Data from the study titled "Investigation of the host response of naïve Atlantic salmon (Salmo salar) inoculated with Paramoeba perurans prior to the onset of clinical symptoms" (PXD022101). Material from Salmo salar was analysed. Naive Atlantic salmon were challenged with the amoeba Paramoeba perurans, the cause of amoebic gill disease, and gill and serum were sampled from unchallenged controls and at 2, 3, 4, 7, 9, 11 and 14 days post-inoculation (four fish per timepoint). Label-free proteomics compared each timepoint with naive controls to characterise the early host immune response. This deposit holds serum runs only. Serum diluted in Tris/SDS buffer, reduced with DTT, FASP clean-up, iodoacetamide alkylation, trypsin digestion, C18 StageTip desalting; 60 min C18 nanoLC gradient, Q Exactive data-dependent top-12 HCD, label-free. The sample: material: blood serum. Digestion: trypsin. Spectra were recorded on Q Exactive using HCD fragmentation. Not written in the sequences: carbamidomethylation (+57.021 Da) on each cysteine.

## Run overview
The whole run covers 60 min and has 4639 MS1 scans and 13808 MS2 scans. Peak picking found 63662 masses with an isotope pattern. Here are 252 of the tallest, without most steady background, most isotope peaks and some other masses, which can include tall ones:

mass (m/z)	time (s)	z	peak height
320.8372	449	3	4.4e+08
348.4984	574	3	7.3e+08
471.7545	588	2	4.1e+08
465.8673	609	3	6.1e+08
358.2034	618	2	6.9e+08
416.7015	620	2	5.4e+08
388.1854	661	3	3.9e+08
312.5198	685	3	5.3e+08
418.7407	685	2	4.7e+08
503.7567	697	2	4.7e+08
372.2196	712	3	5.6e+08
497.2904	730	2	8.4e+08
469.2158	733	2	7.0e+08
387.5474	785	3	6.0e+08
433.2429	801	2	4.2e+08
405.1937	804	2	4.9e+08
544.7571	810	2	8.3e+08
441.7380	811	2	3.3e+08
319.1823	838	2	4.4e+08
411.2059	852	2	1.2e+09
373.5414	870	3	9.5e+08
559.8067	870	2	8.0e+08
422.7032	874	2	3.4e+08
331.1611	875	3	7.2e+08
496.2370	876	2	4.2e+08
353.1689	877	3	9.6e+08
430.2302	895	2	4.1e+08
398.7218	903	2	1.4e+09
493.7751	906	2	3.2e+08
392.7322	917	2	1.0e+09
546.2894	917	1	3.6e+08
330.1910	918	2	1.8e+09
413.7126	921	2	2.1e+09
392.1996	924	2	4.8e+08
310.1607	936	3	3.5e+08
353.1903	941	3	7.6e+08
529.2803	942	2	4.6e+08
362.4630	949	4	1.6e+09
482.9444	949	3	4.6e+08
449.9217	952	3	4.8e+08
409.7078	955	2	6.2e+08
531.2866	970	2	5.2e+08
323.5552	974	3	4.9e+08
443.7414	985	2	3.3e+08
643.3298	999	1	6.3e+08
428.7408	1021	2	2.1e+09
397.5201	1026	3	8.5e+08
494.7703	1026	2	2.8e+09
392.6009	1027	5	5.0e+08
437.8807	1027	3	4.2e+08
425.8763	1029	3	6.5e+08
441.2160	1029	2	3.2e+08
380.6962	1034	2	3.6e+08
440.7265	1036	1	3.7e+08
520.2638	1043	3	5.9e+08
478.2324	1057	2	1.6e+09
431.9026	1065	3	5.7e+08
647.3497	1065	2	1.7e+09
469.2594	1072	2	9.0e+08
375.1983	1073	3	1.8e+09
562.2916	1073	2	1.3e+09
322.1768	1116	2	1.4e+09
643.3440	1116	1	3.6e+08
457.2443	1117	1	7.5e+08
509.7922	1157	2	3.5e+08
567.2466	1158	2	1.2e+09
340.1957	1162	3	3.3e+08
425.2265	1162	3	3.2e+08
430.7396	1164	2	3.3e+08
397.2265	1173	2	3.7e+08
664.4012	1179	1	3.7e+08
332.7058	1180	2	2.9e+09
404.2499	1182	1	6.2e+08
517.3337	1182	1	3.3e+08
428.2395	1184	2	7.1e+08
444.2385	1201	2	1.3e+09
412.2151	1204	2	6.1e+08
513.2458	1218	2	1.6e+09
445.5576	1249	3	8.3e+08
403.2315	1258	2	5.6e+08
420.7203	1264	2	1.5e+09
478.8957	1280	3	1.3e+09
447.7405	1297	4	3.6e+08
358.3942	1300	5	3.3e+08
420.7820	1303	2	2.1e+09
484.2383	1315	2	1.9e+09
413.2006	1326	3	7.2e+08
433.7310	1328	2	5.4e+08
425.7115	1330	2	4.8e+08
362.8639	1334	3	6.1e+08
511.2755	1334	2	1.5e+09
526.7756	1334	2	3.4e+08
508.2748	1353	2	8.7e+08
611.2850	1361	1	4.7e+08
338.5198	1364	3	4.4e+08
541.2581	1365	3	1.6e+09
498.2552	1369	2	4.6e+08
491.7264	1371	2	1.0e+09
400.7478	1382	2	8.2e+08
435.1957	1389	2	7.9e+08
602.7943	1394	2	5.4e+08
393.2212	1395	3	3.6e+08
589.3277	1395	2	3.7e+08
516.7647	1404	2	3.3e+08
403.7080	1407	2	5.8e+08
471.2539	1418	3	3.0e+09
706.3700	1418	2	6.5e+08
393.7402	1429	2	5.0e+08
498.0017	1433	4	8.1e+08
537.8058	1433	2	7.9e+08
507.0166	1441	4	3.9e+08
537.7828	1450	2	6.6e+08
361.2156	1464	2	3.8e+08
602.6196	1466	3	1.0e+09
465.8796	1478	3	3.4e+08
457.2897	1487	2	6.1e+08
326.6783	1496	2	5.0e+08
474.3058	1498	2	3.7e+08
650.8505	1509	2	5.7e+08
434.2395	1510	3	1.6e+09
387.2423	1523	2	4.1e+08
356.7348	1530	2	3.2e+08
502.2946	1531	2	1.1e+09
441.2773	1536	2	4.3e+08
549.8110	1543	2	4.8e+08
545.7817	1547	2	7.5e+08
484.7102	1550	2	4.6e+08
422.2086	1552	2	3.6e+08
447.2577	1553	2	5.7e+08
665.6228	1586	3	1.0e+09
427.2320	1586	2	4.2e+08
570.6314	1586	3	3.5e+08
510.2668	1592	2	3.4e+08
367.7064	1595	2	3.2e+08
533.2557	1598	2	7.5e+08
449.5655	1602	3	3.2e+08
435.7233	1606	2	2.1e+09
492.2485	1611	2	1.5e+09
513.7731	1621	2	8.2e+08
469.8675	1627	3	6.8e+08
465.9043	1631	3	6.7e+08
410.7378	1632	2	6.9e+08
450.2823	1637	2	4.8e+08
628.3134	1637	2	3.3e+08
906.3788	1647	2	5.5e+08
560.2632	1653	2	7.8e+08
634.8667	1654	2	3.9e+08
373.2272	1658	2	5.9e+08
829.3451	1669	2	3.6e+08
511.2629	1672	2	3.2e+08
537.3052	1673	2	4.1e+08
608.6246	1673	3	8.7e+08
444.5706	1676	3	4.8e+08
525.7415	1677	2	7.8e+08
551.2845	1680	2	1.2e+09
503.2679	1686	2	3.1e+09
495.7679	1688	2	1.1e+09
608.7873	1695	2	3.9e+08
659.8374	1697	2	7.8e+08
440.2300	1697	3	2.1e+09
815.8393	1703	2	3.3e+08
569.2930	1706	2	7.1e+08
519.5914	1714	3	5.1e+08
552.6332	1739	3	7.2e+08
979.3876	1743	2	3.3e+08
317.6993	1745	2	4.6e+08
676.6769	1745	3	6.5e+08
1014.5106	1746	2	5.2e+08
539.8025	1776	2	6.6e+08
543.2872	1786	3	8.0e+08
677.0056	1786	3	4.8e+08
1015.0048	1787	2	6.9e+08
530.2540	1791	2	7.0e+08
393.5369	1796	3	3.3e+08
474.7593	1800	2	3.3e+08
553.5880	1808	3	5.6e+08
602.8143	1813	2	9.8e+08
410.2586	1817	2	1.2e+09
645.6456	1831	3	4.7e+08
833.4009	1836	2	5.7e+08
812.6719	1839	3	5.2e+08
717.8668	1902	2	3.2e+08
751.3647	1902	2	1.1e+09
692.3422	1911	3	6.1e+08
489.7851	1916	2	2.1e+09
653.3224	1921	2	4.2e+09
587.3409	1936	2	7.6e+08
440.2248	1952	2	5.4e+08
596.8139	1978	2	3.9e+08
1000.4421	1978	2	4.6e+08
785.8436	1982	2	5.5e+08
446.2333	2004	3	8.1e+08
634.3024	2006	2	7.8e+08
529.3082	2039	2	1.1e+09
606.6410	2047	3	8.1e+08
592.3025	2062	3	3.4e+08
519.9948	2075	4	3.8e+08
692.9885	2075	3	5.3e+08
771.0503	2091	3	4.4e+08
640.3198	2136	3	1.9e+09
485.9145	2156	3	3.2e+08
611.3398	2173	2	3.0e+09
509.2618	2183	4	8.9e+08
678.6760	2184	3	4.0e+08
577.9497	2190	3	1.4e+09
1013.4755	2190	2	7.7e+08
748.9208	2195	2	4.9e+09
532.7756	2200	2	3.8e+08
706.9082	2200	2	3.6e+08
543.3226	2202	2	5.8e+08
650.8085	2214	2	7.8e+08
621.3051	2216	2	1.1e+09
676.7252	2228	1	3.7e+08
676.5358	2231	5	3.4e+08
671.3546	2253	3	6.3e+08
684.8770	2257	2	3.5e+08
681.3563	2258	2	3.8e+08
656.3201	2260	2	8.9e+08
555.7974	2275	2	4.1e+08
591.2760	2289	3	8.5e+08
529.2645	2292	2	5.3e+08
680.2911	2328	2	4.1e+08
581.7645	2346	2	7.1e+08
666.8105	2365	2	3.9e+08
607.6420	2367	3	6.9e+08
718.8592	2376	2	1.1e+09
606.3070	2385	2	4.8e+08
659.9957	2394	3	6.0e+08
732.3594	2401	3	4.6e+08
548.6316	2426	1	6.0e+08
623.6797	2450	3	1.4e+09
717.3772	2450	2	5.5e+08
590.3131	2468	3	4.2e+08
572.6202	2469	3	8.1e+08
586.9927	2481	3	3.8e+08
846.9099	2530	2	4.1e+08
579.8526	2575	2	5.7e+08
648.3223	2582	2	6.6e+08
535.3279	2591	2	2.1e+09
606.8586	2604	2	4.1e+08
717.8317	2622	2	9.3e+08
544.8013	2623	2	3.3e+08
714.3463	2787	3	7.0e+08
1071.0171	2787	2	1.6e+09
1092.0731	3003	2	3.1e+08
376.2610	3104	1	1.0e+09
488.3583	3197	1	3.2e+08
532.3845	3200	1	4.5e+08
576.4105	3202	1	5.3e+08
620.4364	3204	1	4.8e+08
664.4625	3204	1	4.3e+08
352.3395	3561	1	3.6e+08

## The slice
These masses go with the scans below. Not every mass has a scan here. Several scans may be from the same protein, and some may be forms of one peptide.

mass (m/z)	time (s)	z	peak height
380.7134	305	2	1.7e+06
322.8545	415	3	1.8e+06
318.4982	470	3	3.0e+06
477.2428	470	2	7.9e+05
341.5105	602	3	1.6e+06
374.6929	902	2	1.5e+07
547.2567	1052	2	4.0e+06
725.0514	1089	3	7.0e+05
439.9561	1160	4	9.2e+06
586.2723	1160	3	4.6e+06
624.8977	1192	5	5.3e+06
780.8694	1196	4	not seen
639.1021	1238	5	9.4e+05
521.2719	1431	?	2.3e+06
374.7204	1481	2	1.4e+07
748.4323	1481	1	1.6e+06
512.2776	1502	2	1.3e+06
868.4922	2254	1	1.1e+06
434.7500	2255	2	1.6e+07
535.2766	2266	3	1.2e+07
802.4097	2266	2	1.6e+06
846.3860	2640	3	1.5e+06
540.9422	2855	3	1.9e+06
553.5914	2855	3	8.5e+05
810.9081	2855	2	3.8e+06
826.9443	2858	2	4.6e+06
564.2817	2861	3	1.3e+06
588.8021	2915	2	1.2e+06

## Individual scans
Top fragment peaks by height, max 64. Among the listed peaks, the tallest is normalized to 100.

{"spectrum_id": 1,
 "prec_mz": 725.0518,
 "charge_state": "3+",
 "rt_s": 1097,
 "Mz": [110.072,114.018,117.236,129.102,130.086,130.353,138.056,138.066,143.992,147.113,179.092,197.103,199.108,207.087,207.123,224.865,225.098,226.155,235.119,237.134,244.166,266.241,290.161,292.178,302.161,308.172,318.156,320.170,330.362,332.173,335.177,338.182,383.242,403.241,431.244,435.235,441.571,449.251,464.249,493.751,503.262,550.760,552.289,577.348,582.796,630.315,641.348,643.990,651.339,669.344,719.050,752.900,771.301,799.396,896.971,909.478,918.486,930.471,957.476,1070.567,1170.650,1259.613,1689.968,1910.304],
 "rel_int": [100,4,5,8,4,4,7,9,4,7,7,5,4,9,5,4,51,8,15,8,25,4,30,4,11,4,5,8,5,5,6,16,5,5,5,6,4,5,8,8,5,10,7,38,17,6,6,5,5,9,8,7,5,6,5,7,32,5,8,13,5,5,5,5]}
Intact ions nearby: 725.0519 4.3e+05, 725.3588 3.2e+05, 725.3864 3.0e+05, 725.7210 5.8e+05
Fragment matches:
* 110.072 = Imm-H
* 225.098 = b2
* 577.348 = y5
* 918.486 = y17++
* 338.182 = b3
* 235.119 = internal-PH
* 1070.567 = y10
* 207.087 = b2-H2O
* 669.344 = b6
* 957.476 = y9
* 719.050 = parent-H2O+++
* 129.102 = y1-H2O
* 320.170 = b3-H2O
* 493.751 = b9-H2O++
* 237.134 = internal-HV
* 552.289 = b10++
* 752.900 = y14++
* 147.113 = y1
* 909.478 = y17-H2O++
* 641.348 = a6
* 335.177 = b6++
* 435.235 = b4
* 651.339 = b6-H2O
* 197.103 = a2
* 332.173 = internal-PPH
* 207.123 = internal-PH-CO
* 383.242 = y3
* 130.086 = y1-NH3
* 199.108 = internal-PT
Interpretation: HSLPPHPTHVLGEGHPPHVK
Conf.: fairly confident
From: Alpha-2-HS-glycoprotein 1 (ahsg1, A0A1S3KKE9)

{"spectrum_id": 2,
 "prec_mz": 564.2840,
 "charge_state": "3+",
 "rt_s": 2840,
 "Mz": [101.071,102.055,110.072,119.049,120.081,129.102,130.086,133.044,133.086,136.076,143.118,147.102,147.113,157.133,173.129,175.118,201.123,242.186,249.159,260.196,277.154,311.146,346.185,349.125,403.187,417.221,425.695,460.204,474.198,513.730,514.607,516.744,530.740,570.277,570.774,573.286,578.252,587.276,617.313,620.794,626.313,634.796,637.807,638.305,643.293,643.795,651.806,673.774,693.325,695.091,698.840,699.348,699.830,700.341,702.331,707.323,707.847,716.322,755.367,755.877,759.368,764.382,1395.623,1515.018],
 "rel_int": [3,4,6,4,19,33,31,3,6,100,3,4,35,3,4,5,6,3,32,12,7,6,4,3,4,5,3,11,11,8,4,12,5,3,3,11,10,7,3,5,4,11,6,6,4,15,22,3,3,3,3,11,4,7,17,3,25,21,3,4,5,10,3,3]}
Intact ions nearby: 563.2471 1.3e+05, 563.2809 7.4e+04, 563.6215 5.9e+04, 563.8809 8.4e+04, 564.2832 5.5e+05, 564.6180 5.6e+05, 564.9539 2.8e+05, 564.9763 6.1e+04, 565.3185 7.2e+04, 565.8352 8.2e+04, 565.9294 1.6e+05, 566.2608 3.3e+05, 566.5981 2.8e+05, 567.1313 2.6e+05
Fragment matches:
* 136.076 = Imm-Y
* 147.113 = y1
* 129.102 = y1-H2O
* 249.159 = a2
* 130.086 = y1-NH3
* 707.847 = y11++
* 260.196 = y2
* 764.382 = y12++
* 277.154 = b2
* 755.877 = y12-NH3++
* 626.313 = y10++
* 102.055 = Imm-E
* 101.071 = Imm-Q
* 698.840 = y11-H2O++
* 617.313 = y10-H2O++
* 242.186 = y2-H2O
Interpretation: YLYLQNNLIEEIK and a calcium ion in place of two protons (+37.947 Da), position not fixed by the fragments
Conf.: tentative
From: Lumican (lum, A0A1S3N0Y4), if the peptide is right

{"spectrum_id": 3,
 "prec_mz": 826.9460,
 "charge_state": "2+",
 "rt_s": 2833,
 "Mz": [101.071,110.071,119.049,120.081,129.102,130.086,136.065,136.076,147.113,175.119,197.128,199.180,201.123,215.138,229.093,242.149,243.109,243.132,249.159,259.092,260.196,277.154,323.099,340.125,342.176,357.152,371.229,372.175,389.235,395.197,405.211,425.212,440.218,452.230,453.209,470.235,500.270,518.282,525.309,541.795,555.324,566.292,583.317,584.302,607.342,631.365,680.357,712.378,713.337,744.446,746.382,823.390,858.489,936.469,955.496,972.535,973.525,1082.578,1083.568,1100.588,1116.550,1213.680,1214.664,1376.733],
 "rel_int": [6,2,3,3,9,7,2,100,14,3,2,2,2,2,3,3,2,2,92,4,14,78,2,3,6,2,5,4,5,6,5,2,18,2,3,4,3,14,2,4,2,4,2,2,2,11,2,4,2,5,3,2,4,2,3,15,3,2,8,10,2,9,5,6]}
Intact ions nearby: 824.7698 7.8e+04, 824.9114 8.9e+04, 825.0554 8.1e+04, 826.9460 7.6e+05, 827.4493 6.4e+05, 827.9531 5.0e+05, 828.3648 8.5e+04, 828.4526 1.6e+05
Fragment matches:
* 136.076 = Imm-Y
* 249.159 = a2
* 277.154 = b2
* 440.218 = b3
* 972.535 = y8
* 147.113 = y1
* 518.282 = y4
* 260.196 = y2
* 631.365 = y5
* 1100.588 = y9
* 1213.680 = y10
* 129.102 = y1-H2O
* 1083.568 = y9-NH3
* 130.086 = y1-NH3
* 101.071 = Imm-Q
* 1376.733 = y11
* 342.176 = internal-NNL
* 389.235 = y3
* 405.211 = internal-YLQ
* 371.229 = y3-H2O
* 744.446 = y6
* 541.795 = y9-H2O++
* 372.175 = internal-IEE
* 858.489 = y7
* 470.235 = internal-LQNN
* 259.092 = internal-EE
* 242.149 = internal-LQ
* 229.093 = internal-NN
* 500.270 = y4-H2O
* 215.138 = internal-IE-CO
* 243.109 = internal-QN
* 357.152 = internal-QNN
* 680.357 = y11-NH3++
* 1082.578 = y9-H2O
* 607.342 = y10++
* 243.132 = internal-IE
Interpretation: YLYLQNNLIEEIK
Conf.: confident
From: Lumican (lum, A0A1S3N0Y4)

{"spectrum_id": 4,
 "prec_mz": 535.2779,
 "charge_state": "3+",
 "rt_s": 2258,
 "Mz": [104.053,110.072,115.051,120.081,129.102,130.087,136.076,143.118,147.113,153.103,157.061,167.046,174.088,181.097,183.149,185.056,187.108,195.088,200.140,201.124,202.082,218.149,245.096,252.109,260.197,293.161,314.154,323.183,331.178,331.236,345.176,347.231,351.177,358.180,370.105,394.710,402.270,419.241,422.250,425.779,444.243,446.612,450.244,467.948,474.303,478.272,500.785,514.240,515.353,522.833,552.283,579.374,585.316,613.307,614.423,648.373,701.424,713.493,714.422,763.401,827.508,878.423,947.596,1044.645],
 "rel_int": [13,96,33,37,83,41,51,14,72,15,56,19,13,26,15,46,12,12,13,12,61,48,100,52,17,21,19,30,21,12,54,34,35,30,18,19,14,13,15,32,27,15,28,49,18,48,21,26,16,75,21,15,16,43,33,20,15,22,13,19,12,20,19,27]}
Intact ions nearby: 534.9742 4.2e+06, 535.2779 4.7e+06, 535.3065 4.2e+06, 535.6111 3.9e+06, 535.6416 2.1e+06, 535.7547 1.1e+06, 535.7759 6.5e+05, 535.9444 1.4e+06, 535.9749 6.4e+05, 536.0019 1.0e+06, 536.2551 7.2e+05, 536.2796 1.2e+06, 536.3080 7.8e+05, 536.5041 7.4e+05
Fragment matches:
* 110.072 = Imm-H
* 129.102 = a2
* 147.113 = y1
* 252.109 = internal-GGH
* 136.076 = Imm-Y
* 478.272 = y4
* 613.307 = b6
* 130.087 = y1-NH3
* 351.177 = b4
* 347.231 = y3
* 323.183 = a4
* 450.244 = b5
* 648.373 = y6
* 878.423 = y8
* 763.401 = y7
* 260.197 = y2
* 585.316 = a6
* 422.250 = a5
* 104.053 = Imm-M
Interpretation: VGGHVYIDDGLMSLK
Conf.: confident
From: Pyruvate kinase (pk, B5DGU1)
Probably mixed in: SNPM(ox)LPPHVVLAIAK, charge 3, m/z 534.97; its peaks: b2 202.082, y2 218.149, y3 331.236, y4 402.270, y5 515.353, y6 614.423, y7 713.493, y9 947.596

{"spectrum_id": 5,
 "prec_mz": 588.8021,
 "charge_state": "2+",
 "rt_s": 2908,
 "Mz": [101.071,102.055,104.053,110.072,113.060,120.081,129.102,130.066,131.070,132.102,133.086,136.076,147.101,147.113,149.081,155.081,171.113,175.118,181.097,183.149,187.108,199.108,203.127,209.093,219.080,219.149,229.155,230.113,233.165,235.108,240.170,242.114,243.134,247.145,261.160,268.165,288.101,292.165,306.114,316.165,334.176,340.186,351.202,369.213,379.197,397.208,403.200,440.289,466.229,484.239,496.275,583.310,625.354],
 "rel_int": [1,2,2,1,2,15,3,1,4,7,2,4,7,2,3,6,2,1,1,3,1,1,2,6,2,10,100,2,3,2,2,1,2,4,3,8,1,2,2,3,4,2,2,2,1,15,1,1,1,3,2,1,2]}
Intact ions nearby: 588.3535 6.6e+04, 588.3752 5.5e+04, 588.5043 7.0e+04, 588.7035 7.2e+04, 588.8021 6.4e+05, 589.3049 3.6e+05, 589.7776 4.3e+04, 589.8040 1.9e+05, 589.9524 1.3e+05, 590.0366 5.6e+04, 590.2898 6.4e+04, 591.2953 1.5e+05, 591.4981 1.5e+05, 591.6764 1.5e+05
Fragment matches: no ion series assigned
Interpretation: no peptide assigned

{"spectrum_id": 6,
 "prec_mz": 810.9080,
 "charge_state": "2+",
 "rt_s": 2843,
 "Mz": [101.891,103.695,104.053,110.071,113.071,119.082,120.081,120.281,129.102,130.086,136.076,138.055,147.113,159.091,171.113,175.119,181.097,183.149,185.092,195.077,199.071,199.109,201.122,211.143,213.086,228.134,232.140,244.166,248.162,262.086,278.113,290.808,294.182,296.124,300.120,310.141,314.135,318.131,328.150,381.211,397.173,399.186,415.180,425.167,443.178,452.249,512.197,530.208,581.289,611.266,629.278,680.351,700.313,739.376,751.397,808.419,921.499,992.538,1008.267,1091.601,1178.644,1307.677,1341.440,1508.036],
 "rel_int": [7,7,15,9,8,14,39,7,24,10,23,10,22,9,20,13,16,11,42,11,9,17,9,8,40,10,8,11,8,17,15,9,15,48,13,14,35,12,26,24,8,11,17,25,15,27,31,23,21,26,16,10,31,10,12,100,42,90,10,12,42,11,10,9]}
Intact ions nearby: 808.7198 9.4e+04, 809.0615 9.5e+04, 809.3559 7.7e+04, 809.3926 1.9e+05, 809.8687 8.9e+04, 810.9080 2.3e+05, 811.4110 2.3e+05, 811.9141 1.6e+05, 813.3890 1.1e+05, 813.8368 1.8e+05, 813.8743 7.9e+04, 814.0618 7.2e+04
Fragment matches:
* 808.419 = y8
* 992.538 = y10
* 296.124 = b3-H2O
* 921.499 = y9
* 1178.644 = y12
* 185.092 = a2
* 213.086 = b2
* 120.081 = Imm-F
* 314.135 = b3
* 700.313 = b7
* 512.197 = b5-H2O
* 452.249 = y4
* 611.266 = b6-H2O
* 328.150 = internal-PTE
* 425.167 = b4-H2O
* 129.102 = y1-H2O
* 381.211 = y3
* 530.208 = b5
* 147.113 = y1
* 581.289 = y5
* 171.113 = internal-VA
* 199.109 = internal-PT
* 415.180 = a4
* 629.278 = b6
* 181.097 = internal-PT-H2O
* 443.178 = b4
* 294.182 = y2
* 310.141 = internal-PTE-H2O
* 300.120 = internal-TES-H2O
* 751.397 = y7
* 1091.601 = y11
* 318.131 = internal-TES
* 195.077 = b2-H2O
* 1307.677 = y13
* 130.086 = y1-NH3
* 228.134 = internal-GAV
* 680.351 = y6
Interpretation: DPTESVAIGAVEASFK
Conf.: confident
From: Pyruvate kinase (pk, B5DGU1)

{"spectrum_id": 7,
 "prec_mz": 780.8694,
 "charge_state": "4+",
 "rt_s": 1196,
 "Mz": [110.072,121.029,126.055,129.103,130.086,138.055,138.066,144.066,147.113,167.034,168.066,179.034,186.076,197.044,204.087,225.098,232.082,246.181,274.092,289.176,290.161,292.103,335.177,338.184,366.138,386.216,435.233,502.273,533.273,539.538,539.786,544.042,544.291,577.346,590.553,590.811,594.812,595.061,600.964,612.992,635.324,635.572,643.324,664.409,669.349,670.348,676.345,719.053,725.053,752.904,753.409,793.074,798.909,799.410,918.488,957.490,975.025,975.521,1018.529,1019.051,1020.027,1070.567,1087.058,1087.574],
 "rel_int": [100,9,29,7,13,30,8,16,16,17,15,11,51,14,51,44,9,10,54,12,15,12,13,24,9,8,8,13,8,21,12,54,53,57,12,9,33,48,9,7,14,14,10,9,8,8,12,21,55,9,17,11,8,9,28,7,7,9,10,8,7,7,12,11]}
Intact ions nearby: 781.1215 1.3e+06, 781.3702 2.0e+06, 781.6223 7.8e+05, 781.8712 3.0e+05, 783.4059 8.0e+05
Fragment matches:
* 110.072 = Imm-H
* 577.346 = y5
* 725.053 = Y0+++
* 274.092 = ox NeuAc-H2O
* 544.042 = Y0++++
* 544.291 = Y0++++ isotope
* 186.076 = ox HexNAc-H2O
* 204.087 = ox HexNAc
* 595.061 = Y1++++ isotope
* 225.098 = b2
* 594.812 = Y1++++
* 138.055 = ox HexNAc fragment
* 918.488 = y17++
* 338.184 = b3
* 144.066 = ox HexNAc fragment
* 147.113 = y1
* 168.066 = ox HexNAc-2H2O
* 502.273 = y14+++
* 130.086 = y1-NH3
* 335.177 = b6++
* 292.103 = ox NeuAc
* 289.176 = y5++
* 676.345 = b19+++
* 246.181 = y2
* 643.324 = b18+++
* 366.138 = ox HexHexNAc
* 975.521 = y18++ isotope
* 752.904 = y14++
* 799.410 = b15++ isotope
* 669.349 = b6
* 798.909 = b15++
* 386.216 = y7++
* 435.233 = b4
* 1070.567 = y10
* 129.103 = y1-H2O
* 957.490 = y9
* 975.025 = y18++
Interpretation: HSLPPHPTHVLGEGHPPHVK + O-linked sugar of composition HexNAc1Hex1NeuAc2 (+947.323 Da) (site open)
Conf.: fairly confident
From: Alpha-2-HS-glycoprotein 1 (ahsg1, A0A1S3KKE9)

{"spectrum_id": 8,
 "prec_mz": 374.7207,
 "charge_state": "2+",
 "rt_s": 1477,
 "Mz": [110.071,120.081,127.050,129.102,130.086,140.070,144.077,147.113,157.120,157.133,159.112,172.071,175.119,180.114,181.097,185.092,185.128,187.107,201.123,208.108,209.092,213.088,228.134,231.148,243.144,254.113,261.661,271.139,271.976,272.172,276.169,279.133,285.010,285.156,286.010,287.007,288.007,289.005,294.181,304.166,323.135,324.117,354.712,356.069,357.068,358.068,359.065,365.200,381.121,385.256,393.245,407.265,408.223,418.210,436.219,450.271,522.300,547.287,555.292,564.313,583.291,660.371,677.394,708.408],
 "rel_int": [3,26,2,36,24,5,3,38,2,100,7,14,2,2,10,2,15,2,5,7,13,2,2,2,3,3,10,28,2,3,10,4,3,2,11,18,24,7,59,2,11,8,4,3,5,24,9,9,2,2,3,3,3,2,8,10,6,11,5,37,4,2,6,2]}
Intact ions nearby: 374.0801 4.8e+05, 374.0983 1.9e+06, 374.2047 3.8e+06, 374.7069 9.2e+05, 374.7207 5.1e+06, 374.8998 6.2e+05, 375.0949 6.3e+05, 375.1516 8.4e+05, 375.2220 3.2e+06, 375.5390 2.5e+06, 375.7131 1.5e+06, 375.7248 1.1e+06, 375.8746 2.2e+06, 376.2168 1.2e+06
Fragment matches:
* 157.133 = a2
* 294.181 = y2
* 147.113 = y1
* 564.313 = y5
* 129.102 = y1-H2O
* 271.139 = internal-NGV
* 120.081 = Imm-F
* 130.086 = y1-NH3
* 185.128 = b2
* 172.071 = internal-NG
* 547.287 = y5-NH3
* 450.271 = y4
* 276.169 = y2-H2O
* 677.394 = y6
* 144.077 = internal-NG-CO
* 393.245 = y3
* 285.156 = internal-LNG
* 660.371 = y6-NH3
* 418.210 = internal-NGVF
* 304.166 = internal-GVF
* 228.134 = internal-LN
Interpretation: ALNGVFK
Conf.: confident
From: Lumican (lum, A0A1S3N0Y4)

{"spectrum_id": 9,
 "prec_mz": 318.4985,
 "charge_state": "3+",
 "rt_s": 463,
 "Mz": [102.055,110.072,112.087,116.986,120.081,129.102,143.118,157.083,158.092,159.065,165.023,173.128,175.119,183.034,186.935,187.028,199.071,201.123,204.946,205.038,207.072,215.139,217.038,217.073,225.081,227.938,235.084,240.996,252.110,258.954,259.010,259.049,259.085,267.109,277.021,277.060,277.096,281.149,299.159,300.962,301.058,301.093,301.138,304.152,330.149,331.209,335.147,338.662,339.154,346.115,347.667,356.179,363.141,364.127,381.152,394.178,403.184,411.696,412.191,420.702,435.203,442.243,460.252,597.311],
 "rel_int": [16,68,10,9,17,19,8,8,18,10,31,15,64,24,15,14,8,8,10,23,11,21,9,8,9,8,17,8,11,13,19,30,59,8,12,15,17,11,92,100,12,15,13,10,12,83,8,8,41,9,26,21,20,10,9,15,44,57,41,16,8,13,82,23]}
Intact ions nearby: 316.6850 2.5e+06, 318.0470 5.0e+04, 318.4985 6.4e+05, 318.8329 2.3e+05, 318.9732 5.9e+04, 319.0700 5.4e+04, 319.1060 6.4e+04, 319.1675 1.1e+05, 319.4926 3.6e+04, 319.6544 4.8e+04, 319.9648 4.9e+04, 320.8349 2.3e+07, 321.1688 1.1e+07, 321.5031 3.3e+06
Fragment matches:
* 299.159 = y5++
* 331.209 = y3
* 460.252 = y4
* 110.072 = Imm-H
* 175.119 = y1
* 411.696 = y7-H2O++
* 412.191 = y7-NH3++
* 347.667 = y6-NH3++
* 597.311 = y5
* 356.179 = y6++
* 215.139 = a2
* 363.141 = internal-ENH-H2O
* 158.092 = y1-NH3
* 420.702 = y7++
* 102.055 = Imm-E
* 442.243 = y4-H2O
* 252.110 = internal-NH
* 112.087 = Imm-R-NH3
* 381.152 = internal-ENH
* 267.109 = internal-HE
Interpretation: LENHEGVR
Conf.: confident
From: Pyruvate kinase (pk, B5DGU1)

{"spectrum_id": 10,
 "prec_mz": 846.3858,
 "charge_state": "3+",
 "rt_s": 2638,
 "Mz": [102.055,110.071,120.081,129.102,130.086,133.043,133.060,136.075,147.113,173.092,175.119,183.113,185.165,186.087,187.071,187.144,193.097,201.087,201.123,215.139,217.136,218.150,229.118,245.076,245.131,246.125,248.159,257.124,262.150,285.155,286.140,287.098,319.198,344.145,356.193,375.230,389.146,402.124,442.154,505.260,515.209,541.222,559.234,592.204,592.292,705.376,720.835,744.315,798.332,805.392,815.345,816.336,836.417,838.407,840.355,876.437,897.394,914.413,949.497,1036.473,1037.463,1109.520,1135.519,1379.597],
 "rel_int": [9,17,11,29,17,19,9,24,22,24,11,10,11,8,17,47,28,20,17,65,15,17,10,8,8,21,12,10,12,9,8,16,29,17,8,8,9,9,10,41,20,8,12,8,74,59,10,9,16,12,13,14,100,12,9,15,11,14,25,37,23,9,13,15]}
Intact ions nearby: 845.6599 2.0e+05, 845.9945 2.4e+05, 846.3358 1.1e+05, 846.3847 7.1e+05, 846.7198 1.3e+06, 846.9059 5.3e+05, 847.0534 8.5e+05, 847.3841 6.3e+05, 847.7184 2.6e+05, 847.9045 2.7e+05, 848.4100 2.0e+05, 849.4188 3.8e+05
Fragment matches:
* 836.417 = y8
* 592.292 = y6
* 705.376 = y7
* 505.260 = y5
* 129.102 = y1-H2O
* 319.198 = y3
* 949.497 = y9
* 173.092 = a2
* 147.113 = y1
* 201.087 = b2
* 133.043 = Imm-C(cam)
* 218.150 = y2
* 201.123 = y2-NH3
* 187.071 = internal-EG
* 130.086 = y1-NH3
* 798.332 = b9-NH3
* 287.098 = internal-DGN
* 217.136 = internal-IM-CO
* 914.413 = b10
* 815.345 = b9
* 559.234 = b6
* 897.394 = b10-NH3
* 229.118 = internal-LD
* 257.124 = internal-ANA
* 442.154 = b5-H2O
* 285.155 = internal-VAN
* 402.124 = internal-DGND
* 744.315 = b8
* 389.146 = internal-DCI
* 102.055 = Imm-E
* 541.222 = b6-H2O
* 356.193 = internal-VANA
* 286.140 = internal-DVA
* 186.087 = internal-AN
* 245.131 = internal-IM
Interpretation: AEGSDVANAVLDGNDCIMLSGETAK
Conf.: confident
From: Pyruvate kinase (pk, B5DGU1)

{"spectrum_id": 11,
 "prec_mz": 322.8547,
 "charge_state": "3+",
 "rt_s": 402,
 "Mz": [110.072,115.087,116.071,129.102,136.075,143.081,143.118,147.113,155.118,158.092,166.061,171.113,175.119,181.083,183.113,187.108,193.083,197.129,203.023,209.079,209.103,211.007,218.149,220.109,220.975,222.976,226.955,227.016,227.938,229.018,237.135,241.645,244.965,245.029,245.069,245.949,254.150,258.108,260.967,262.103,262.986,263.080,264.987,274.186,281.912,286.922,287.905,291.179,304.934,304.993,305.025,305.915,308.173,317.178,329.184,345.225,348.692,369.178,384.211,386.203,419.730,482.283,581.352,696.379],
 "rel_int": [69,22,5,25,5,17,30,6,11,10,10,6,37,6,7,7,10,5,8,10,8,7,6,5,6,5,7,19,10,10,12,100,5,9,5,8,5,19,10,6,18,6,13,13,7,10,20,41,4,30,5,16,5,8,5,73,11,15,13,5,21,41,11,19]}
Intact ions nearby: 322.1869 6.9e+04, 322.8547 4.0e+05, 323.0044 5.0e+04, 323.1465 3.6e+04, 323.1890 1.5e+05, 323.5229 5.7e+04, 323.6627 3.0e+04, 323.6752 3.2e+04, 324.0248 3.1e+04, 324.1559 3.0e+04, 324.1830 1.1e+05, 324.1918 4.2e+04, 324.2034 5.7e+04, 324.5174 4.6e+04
Fragment matches:
* 241.645 = y4++
* 345.225 = y3
* 110.072 = Imm-H
* 291.179 = y5++
* 482.283 = y4
* 175.119 = y1
* 143.118 = internal-AV-CO
* 115.087 = internal-AA-CO
* 419.730 = y8++
* 696.379 = y6
* 258.108 = internal-AAD
* 143.081 = internal-AA
* 369.178 = b4-NH3
* 274.186 = y2
* 384.211 = y7++
* 237.135 = internal-VH
* 581.352 = y5
* 348.692 = y6++
* 158.092 = y1-NH3
* 209.103 = internal-HA
* 317.178 = parent-NH3+++
* 183.113 = b2-NH3
* 171.113 = internal-AV
* 386.203 = b4
* 254.150 = b3-NH3
* 308.173 = internal-VHA
Interpretation: KAADVHAVR
Conf.: confident
From: Pyruvate kinase (pk, B5DGU1)

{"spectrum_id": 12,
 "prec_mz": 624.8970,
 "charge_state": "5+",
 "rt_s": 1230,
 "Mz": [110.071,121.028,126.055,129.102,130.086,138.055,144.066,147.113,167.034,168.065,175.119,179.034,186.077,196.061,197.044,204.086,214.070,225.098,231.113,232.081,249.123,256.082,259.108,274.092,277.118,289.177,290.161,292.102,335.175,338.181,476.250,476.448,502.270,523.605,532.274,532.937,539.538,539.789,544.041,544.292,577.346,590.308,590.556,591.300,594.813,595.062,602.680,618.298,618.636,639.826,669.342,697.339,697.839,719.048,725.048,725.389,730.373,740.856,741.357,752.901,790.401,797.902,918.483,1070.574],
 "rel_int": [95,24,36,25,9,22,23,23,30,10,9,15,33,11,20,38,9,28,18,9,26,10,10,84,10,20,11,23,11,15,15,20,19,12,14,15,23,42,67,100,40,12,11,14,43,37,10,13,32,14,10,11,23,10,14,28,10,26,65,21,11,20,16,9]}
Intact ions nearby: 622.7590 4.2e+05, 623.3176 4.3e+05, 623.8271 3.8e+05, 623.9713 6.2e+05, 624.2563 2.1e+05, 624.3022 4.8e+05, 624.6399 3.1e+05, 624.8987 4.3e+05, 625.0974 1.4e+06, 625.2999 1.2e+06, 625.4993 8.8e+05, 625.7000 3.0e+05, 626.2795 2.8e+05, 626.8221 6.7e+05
Fragment matches: no ion series assigned
Interpretation: unidentified

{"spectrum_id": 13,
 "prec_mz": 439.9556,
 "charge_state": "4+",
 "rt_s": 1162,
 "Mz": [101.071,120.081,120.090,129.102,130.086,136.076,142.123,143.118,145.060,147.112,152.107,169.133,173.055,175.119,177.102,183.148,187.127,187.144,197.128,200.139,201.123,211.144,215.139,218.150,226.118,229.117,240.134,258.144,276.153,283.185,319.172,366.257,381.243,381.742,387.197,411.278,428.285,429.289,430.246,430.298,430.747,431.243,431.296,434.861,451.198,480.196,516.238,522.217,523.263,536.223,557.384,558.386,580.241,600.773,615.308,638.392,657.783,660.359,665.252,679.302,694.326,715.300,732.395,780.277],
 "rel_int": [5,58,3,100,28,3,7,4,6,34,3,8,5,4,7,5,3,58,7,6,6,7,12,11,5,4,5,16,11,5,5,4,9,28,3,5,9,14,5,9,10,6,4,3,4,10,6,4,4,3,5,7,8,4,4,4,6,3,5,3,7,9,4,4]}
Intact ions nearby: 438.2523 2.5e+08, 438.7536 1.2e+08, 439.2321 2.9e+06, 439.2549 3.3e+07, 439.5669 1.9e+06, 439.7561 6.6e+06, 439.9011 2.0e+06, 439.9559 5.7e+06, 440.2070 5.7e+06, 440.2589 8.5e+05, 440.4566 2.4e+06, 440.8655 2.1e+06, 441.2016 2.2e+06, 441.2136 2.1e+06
Fragment matches:
* 129.102 = y1-H2O
* 187.144 = a2
* 147.112 = y1
* 130.086 = y1-NH3
* 258.144 = y2-H2O
* 215.139 = b2
* 276.153 = y2
* 715.300 = y11++
* 197.128 = b2-H2O
* 657.783 = y10++
* 665.252 = y5
* 780.277 = y6
* 522.217 = internal-DDKY
* 536.223 = y8++
* 136.076 = Imm-Y
Interpretation: LTLDDKYKDNCDEK
Conf.: confident
From: Pyruvate kinase (pk, B5DGU1)
Probably mixed in: HGGGGGGFGGGGFGSR, charge 3, m/z 440.87; its peaks: y1 175.119, y3 319.172, b7 480.196, y5 523.263, y8 694.326

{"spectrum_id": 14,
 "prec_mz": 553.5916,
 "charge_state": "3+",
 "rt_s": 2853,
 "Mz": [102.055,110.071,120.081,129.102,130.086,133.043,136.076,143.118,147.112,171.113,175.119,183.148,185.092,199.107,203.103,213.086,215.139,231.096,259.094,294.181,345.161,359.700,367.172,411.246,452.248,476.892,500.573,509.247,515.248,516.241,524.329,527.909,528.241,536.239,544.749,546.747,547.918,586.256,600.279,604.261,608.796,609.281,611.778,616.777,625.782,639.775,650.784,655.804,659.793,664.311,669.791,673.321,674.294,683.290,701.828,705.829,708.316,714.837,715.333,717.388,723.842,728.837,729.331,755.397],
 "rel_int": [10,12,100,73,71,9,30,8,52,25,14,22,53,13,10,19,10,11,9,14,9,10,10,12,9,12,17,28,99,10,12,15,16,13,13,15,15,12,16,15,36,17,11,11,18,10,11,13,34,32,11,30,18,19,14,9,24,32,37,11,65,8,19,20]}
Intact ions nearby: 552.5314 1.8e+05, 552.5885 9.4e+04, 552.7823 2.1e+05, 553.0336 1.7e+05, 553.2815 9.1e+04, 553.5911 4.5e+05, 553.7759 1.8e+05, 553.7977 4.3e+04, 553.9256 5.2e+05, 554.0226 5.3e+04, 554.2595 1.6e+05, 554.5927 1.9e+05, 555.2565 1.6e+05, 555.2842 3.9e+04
Fragment matches:
* 120.081 = Imm-F
* 515.248 = y15+++
* 129.102 = y1-H2O
* 130.086 = y1-NH3
* 723.842 = y14++
* 185.092 = a2
* 147.112 = y1
* 715.333 = y14-NH3++
* 608.796 = y12++
* 664.311 = y13-H2O++
* 714.837 = y14-H2O++
* 673.321 = y13++
* 171.113 = internal-VA
* 213.086 = b2
* 600.279 = y12-NH3++
* 547.918 = parent-NH3+++
* 294.181 = y2
* 199.107 = internal-PT
* 231.096 = internal-TE
* 203.103 = internal-TE-CO
* 102.055 = Imm-E
* 452.248 = y4
* 143.118 = internal-VA-CO
Interpretation: DPTESVAIGAVEASFK + a calcium ion in place of two protons (+37.947 Da) (site open)
Conf.: doubtful
From: Pyruvate kinase (pk, B5DGU1), if the peptide is right

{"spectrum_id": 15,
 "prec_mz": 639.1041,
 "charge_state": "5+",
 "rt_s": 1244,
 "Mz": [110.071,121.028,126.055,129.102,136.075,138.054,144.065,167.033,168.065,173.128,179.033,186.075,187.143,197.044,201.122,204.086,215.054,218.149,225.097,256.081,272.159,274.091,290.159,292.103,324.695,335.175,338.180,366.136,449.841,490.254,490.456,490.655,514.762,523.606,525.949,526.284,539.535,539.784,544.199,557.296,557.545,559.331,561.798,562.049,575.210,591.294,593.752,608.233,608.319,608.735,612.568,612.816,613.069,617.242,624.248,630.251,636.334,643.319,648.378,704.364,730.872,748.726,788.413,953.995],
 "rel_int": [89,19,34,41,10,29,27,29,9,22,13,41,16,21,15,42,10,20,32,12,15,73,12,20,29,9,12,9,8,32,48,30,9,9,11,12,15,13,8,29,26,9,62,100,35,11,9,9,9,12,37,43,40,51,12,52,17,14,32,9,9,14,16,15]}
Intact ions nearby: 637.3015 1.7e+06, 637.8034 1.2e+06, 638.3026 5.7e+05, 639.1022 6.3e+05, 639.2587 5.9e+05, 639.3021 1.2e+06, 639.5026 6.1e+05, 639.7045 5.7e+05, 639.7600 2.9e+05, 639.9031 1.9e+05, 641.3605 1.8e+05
Fragment matches: no ion series assigned
Interpretation: no confident match

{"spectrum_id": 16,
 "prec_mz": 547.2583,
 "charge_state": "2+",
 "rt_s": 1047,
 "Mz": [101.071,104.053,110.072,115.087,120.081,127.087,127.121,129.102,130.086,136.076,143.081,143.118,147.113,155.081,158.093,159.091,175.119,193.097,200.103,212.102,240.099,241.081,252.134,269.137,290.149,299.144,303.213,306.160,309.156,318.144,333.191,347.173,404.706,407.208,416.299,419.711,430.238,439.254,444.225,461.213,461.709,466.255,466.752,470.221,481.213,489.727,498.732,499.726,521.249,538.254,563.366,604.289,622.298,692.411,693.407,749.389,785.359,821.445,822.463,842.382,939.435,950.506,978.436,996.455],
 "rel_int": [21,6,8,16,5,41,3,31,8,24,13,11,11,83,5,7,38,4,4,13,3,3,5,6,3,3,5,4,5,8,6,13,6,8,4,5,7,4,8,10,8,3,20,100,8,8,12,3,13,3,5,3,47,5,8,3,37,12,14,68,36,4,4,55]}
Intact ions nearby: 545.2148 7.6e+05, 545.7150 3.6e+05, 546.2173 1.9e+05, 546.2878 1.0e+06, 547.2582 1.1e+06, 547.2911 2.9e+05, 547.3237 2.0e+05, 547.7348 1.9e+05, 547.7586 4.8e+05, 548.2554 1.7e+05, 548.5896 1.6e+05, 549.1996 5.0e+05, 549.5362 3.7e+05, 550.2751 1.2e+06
Fragment matches:
* 470.221 = y8++
* 155.081 = b2
* 842.382 = y7
* 996.455 = y9
* 622.298 = y5
* 127.087 = a2
* 175.119 = y1
* 785.359 = y6
* 939.435 = y8
* 136.076 = Imm-Y
* 521.249 = y4
* 212.102 = internal-GPG
* 498.732 = y9++
* 461.213 = y8-H2O++
* 489.727 = y9-H2O++
* 407.208 = y3
* 461.709 = y8-NH3++
* 318.144 = internal-PGY
* 104.053 = Imm-M
* 252.134 = b3
* 158.093 = y1-NH3
* 309.156 = b4
* 306.160 = y2
* 538.254 = parent-H2O++
* 604.289 = y5-H2O
Interpretation: PGPGYTNTMR
Conf.: confident
From: Pyruvate kinase (pk, B5DGU1)

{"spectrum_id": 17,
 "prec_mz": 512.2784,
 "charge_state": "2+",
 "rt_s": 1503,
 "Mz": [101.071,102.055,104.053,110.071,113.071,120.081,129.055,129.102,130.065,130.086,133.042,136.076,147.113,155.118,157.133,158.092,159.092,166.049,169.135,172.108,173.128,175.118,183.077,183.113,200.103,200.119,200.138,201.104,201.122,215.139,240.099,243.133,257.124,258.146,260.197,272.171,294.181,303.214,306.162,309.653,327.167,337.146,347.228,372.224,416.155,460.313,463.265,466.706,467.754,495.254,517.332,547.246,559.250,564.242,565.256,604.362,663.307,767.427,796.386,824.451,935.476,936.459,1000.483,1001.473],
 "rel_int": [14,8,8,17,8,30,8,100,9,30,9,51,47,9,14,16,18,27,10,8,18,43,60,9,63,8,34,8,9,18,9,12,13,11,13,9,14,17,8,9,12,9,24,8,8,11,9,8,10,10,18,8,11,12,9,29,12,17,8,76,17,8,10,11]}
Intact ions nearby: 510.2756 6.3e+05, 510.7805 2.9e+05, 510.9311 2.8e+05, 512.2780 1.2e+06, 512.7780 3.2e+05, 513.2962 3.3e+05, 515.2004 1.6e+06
Fragment matches:
* 129.102 = y1-H2O
* 824.451 = y8
* 200.103 = b2
* 183.077 = b2-NH3
* 136.076 = Imm-Y
* 147.113 = y1
* 130.086 = y1-NH3
* 604.362 = y6
* 347.228 = y3
* 173.128 = internal-LS-CO
* 517.332 = y5
* 935.476 = y9-NH3
* 767.427 = y7
* 101.071 = Imm-Q
* 257.124 = b3
* 260.197 = y2
* 564.242 = b6
* 460.313 = y4
* 258.146 = internal-SGL
* 467.754 = y9-H2O++
* 240.099 = b3-NH3
* 183.113 = internal-LS-H2O
* 201.122 = internal-LS
* 172.108 = a2
* 201.104 = b2 isotope
Interpretation: AQGYSGLSIK
Conf.: confident
From: Thrombospondin-1 (LOC106571097, A0A1S3M8F6)

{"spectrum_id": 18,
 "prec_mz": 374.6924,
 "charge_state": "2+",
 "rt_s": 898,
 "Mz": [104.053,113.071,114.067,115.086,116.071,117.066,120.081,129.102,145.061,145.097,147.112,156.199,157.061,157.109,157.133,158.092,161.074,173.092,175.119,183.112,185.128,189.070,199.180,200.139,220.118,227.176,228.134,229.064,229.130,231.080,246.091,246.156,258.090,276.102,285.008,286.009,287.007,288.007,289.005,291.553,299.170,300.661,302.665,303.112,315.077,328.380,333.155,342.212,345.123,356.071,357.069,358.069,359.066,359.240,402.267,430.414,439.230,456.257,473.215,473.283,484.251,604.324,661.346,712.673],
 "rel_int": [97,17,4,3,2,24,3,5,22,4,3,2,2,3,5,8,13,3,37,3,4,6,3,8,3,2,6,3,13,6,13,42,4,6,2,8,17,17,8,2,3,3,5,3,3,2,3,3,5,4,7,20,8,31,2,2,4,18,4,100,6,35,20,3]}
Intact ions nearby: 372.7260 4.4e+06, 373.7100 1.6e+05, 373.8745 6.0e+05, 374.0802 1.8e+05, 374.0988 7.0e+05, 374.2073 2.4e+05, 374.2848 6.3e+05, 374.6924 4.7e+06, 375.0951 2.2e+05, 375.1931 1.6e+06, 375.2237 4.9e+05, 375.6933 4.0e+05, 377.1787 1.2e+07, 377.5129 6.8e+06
Fragment matches:
* 473.283 = y4
* 104.053 = Imm-M
* 246.156 = y2
* 175.119 = y1
* 604.324 = y5
* 359.240 = y3
* 117.066 = a2
* 145.061 = b2
* 661.346 = y6
* 456.257 = y4-NH3
* 161.074 = internal-GM-CO
* 229.130 = y2-NH3
* 246.091 = internal-MN
* 158.092 = y1-NH3
* 200.139 = internal-NI-CO
* 189.070 = internal-GM
* 228.134 = internal-NI
* 276.102 = b3
* 302.665 = y5++
* 157.133 = internal-IA-CO
* 185.128 = internal-IA
* 258.090 = b3-H2O
* 299.170 = internal-NIA
* 342.212 = y3-NH3
* 303.112 = internal-GMN
* 157.109 = y1-H2O
Interpretation: SGMNIAR
Conf.: confident
From: Pyruvate kinase (pk, B5DGU1)

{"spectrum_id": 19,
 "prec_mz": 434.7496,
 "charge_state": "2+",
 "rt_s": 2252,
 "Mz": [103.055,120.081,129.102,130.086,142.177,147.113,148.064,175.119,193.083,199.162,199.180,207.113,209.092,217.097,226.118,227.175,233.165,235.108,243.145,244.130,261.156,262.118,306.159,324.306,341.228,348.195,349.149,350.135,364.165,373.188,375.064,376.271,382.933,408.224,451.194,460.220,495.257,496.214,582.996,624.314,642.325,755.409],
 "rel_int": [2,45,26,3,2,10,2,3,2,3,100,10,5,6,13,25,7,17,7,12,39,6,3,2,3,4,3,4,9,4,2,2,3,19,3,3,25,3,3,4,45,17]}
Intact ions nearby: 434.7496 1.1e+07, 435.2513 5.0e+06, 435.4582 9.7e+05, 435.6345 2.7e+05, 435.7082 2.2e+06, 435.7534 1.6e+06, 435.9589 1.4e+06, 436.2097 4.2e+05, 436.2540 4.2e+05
Fragment matches:
* 199.180 = a2
* 120.081 = Imm-F
* 642.325 = y5
* 261.156 = y2
* 129.102 = y1-H2O
* 227.175 = b2
* 495.257 = y4
* 408.224 = y3
* 755.409 = y6
* 235.108 = internal-FS
* 244.130 = y2-NH3
* 207.113 = internal-FS-CO
* 147.113 = y1
* 243.145 = y2-H2O
* 262.118 = internal-FN
* 217.097 = internal-FS-H2O
* 624.314 = y5-H2O
* 348.195 = internal-LFS
* 130.086 = y1-NH3
* 349.149 = internal-SFN
Interpretation: ILFSFNK
Conf.: confident
From: Lumican (lum, A0A1S3N0Y4)

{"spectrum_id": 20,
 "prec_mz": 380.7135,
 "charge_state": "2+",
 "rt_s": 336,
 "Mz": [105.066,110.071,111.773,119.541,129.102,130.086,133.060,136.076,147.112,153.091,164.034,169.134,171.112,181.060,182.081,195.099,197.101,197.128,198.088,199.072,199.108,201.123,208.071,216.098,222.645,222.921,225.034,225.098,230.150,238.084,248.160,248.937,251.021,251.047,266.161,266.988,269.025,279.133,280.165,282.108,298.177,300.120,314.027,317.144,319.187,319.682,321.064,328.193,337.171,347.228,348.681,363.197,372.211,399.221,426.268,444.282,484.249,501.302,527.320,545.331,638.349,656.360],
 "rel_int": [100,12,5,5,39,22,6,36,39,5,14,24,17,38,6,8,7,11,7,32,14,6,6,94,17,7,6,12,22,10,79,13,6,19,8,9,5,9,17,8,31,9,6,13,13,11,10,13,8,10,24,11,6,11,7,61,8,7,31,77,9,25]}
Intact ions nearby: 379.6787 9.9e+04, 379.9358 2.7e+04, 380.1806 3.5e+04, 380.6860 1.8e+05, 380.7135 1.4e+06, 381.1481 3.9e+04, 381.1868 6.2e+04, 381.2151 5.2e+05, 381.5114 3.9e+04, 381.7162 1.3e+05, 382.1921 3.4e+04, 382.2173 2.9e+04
Fragment matches:
* 216.098 = b2
* 248.160 = y2
* 545.331 = y5
* 444.282 = y4
* 129.102 = y1-H2O
* 147.112 = y1
* 199.072 = b2-NH3
* 298.177 = internal-TPV
* 527.320 = y5-H2O
* 169.134 = internal-PV-CO
* 230.150 = y2-H2O
* 130.086 = y1-NH3
* 222.645 = y4++
* 171.112 = internal-TP-CO
* 280.165 = internal-TPV-H2O
* 199.108 = internal-TP
* 317.144 = b3
* 399.221 = internal-TPVT
* 197.128 = internal-PV
* 347.228 = y3
* 300.120 = b3-NH3
* 426.268 = y4-H2O
* 198.088 = b2-H2O
* 201.123 = internal-VT
Interpretation: QSTPVTK
Conf.: leaning
Alternatives: SQTPVTK, doubtful; SQTTPVK, doubtful
From: Kelch repeat and BTB domain-containing protein 11 (kbtbd11, A0A1S3MTD2), if the peptide is right

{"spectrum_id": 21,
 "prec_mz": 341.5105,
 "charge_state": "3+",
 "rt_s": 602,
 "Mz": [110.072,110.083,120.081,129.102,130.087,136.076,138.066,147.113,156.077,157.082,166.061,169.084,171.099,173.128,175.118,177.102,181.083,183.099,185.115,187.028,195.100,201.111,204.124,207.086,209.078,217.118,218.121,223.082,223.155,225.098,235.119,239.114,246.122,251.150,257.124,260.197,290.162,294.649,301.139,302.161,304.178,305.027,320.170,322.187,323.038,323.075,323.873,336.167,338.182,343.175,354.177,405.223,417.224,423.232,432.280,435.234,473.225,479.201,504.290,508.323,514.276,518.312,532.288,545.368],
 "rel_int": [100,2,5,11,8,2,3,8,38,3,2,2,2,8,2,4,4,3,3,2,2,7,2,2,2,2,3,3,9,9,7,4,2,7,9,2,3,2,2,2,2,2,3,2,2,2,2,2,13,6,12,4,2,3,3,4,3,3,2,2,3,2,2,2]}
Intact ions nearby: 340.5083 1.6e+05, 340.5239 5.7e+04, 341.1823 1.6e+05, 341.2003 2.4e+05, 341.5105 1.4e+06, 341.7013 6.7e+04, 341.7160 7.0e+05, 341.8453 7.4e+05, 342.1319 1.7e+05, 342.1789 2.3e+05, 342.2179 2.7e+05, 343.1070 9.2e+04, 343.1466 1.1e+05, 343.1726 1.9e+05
Relative to scan 1, this peptide measures about 1150.62 Da lighter. The peaks in common include that scan's b2, b3 and b4. Moved by the same mass, divided by the ion's charge: that scan's y17++ to 343.175 (y6++ here).
Fragment matches:
* 110.072 = Imm-H
* 156.077 = y1
* 338.182 = b3
* 354.177 = y3
* 257.124 = y2
* 225.098 = b2
* 235.119 = internal-PH
* 343.175 = y6++
* 239.114 = y2-H2O
* 435.234 = b4
* 320.170 = b3-H2O
* 473.225 = y4-H2O
* 157.082 = y1 isotope
* 514.276 = b5-H2O
* 218.121 = b4++
* 138.066 = y1-H2O
* 504.290 = a5
* 336.167 = y3-H2O
* 294.649 = y5++
* 246.122 = y4++
* 207.086 = b2-H2O
* 532.288 = b5
* 417.224 = b4-H2O
Interpretation: HSLPPHPTH
Conf.: confident
From: Alpha-2-HS-glycoprotein 1 (ahsg1, A0A1S3KKE9)

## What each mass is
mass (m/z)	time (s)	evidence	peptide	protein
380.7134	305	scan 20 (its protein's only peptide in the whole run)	QSTPVTK (uncertain)	kbtbd11, if the peptide is right (rests on one peptide)
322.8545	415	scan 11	KAADVHAVR	Pyruvate kinase (B5DGU1)
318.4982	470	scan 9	LENHEGVR	Pyruvate kinase (B5DGU1)
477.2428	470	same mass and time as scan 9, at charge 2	LENHEGVR	Pyruvate kinase (B5DGU1)
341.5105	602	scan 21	HSLPPHPTH	ahsg1
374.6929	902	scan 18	SGMNIAR	Pyruvate kinase (B5DGU1)
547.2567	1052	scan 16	PGPGYTNTMR	Pyruvate kinase (B5DGU1)
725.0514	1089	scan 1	HSLPPHPTHVLGEGHPPHVK	ahsg1
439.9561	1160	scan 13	LTLDDKYKDNCDEK	Pyruvate kinase (B5DGU1)
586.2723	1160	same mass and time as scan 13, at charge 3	LTLDDKYKDNCDEK	Pyruvate kinase (B5DGU1)
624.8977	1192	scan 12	unknown	-
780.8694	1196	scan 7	HSLPPHPTHVLGEGHPPHVK and O-linked sugar of composition HexNAc1Hex1NeuAc2 (+947.323 Da), position not fixed by the fragments	ahsg1
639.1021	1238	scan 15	unknown	-
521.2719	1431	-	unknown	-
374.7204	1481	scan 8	ALNGVFK	lum
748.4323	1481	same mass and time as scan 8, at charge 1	ALNGVFK	lum
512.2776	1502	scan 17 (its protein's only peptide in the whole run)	AQGYSGLSIK	Thrombospondin-1 (A0A1S3M8F6) (rests on one peptide)
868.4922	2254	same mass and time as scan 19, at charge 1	ILFSFNK	lum
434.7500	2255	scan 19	ILFSFNK	lum
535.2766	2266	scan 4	VGGHVYIDDGLMSLK	Pyruvate kinase (B5DGU1)
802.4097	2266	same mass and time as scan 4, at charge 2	VGGHVYIDDGLMSLK	Pyruvate kinase (B5DGU1)
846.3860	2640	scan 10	AEGSDVANAVLDGNDCIMLSGETAK	Pyruvate kinase (B5DGU1)
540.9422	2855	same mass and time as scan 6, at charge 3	DPTESVAIGAVEASFK	Pyruvate kinase (B5DGU1)
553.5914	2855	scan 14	DPTESVAIGAVEASFK + a calcium ion in place of two protons (+37.947 Da) (site open) (only a guess)	Pyruvate kinase (B5DGU1), if the peptide is right
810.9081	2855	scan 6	DPTESVAIGAVEASFK	Pyruvate kinase (B5DGU1)
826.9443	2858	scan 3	YLYLQNNLIEEIK	lum
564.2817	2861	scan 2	YLYLQNNLIEEIK with a calcium ion in place of two protons (+37.947 Da) (unlocalised) (only a guess)	lum, if the peptide is right
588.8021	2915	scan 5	unknown	-

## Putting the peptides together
- Scans 1, 7 and 21: 2 peptides of Alpha-2-HS-glycoprotein 1 (ahsg1, A0A1S3KKE9). These scans cover residues 377-396 of its 397 residues.
- Scans 3, 8 and 19: 3 peptides of Lumican (lum, A0A1S3N0Y4). These scans cover residues 89-101, 141-147 and 197-203 of its 360 residues. Scan 2 may belong here too.
- Scans 4, 6, 9, 10, 11, 13, 16 and 18: 8 peptides of Pyruvate kinase (pk, B5DGU1). These scans cover residues 66-72, 141-154, 169-183, 246-254, 270-277, 342-366, 406-421 and 516-525 of its 530 residues. Scan 14 may belong here too.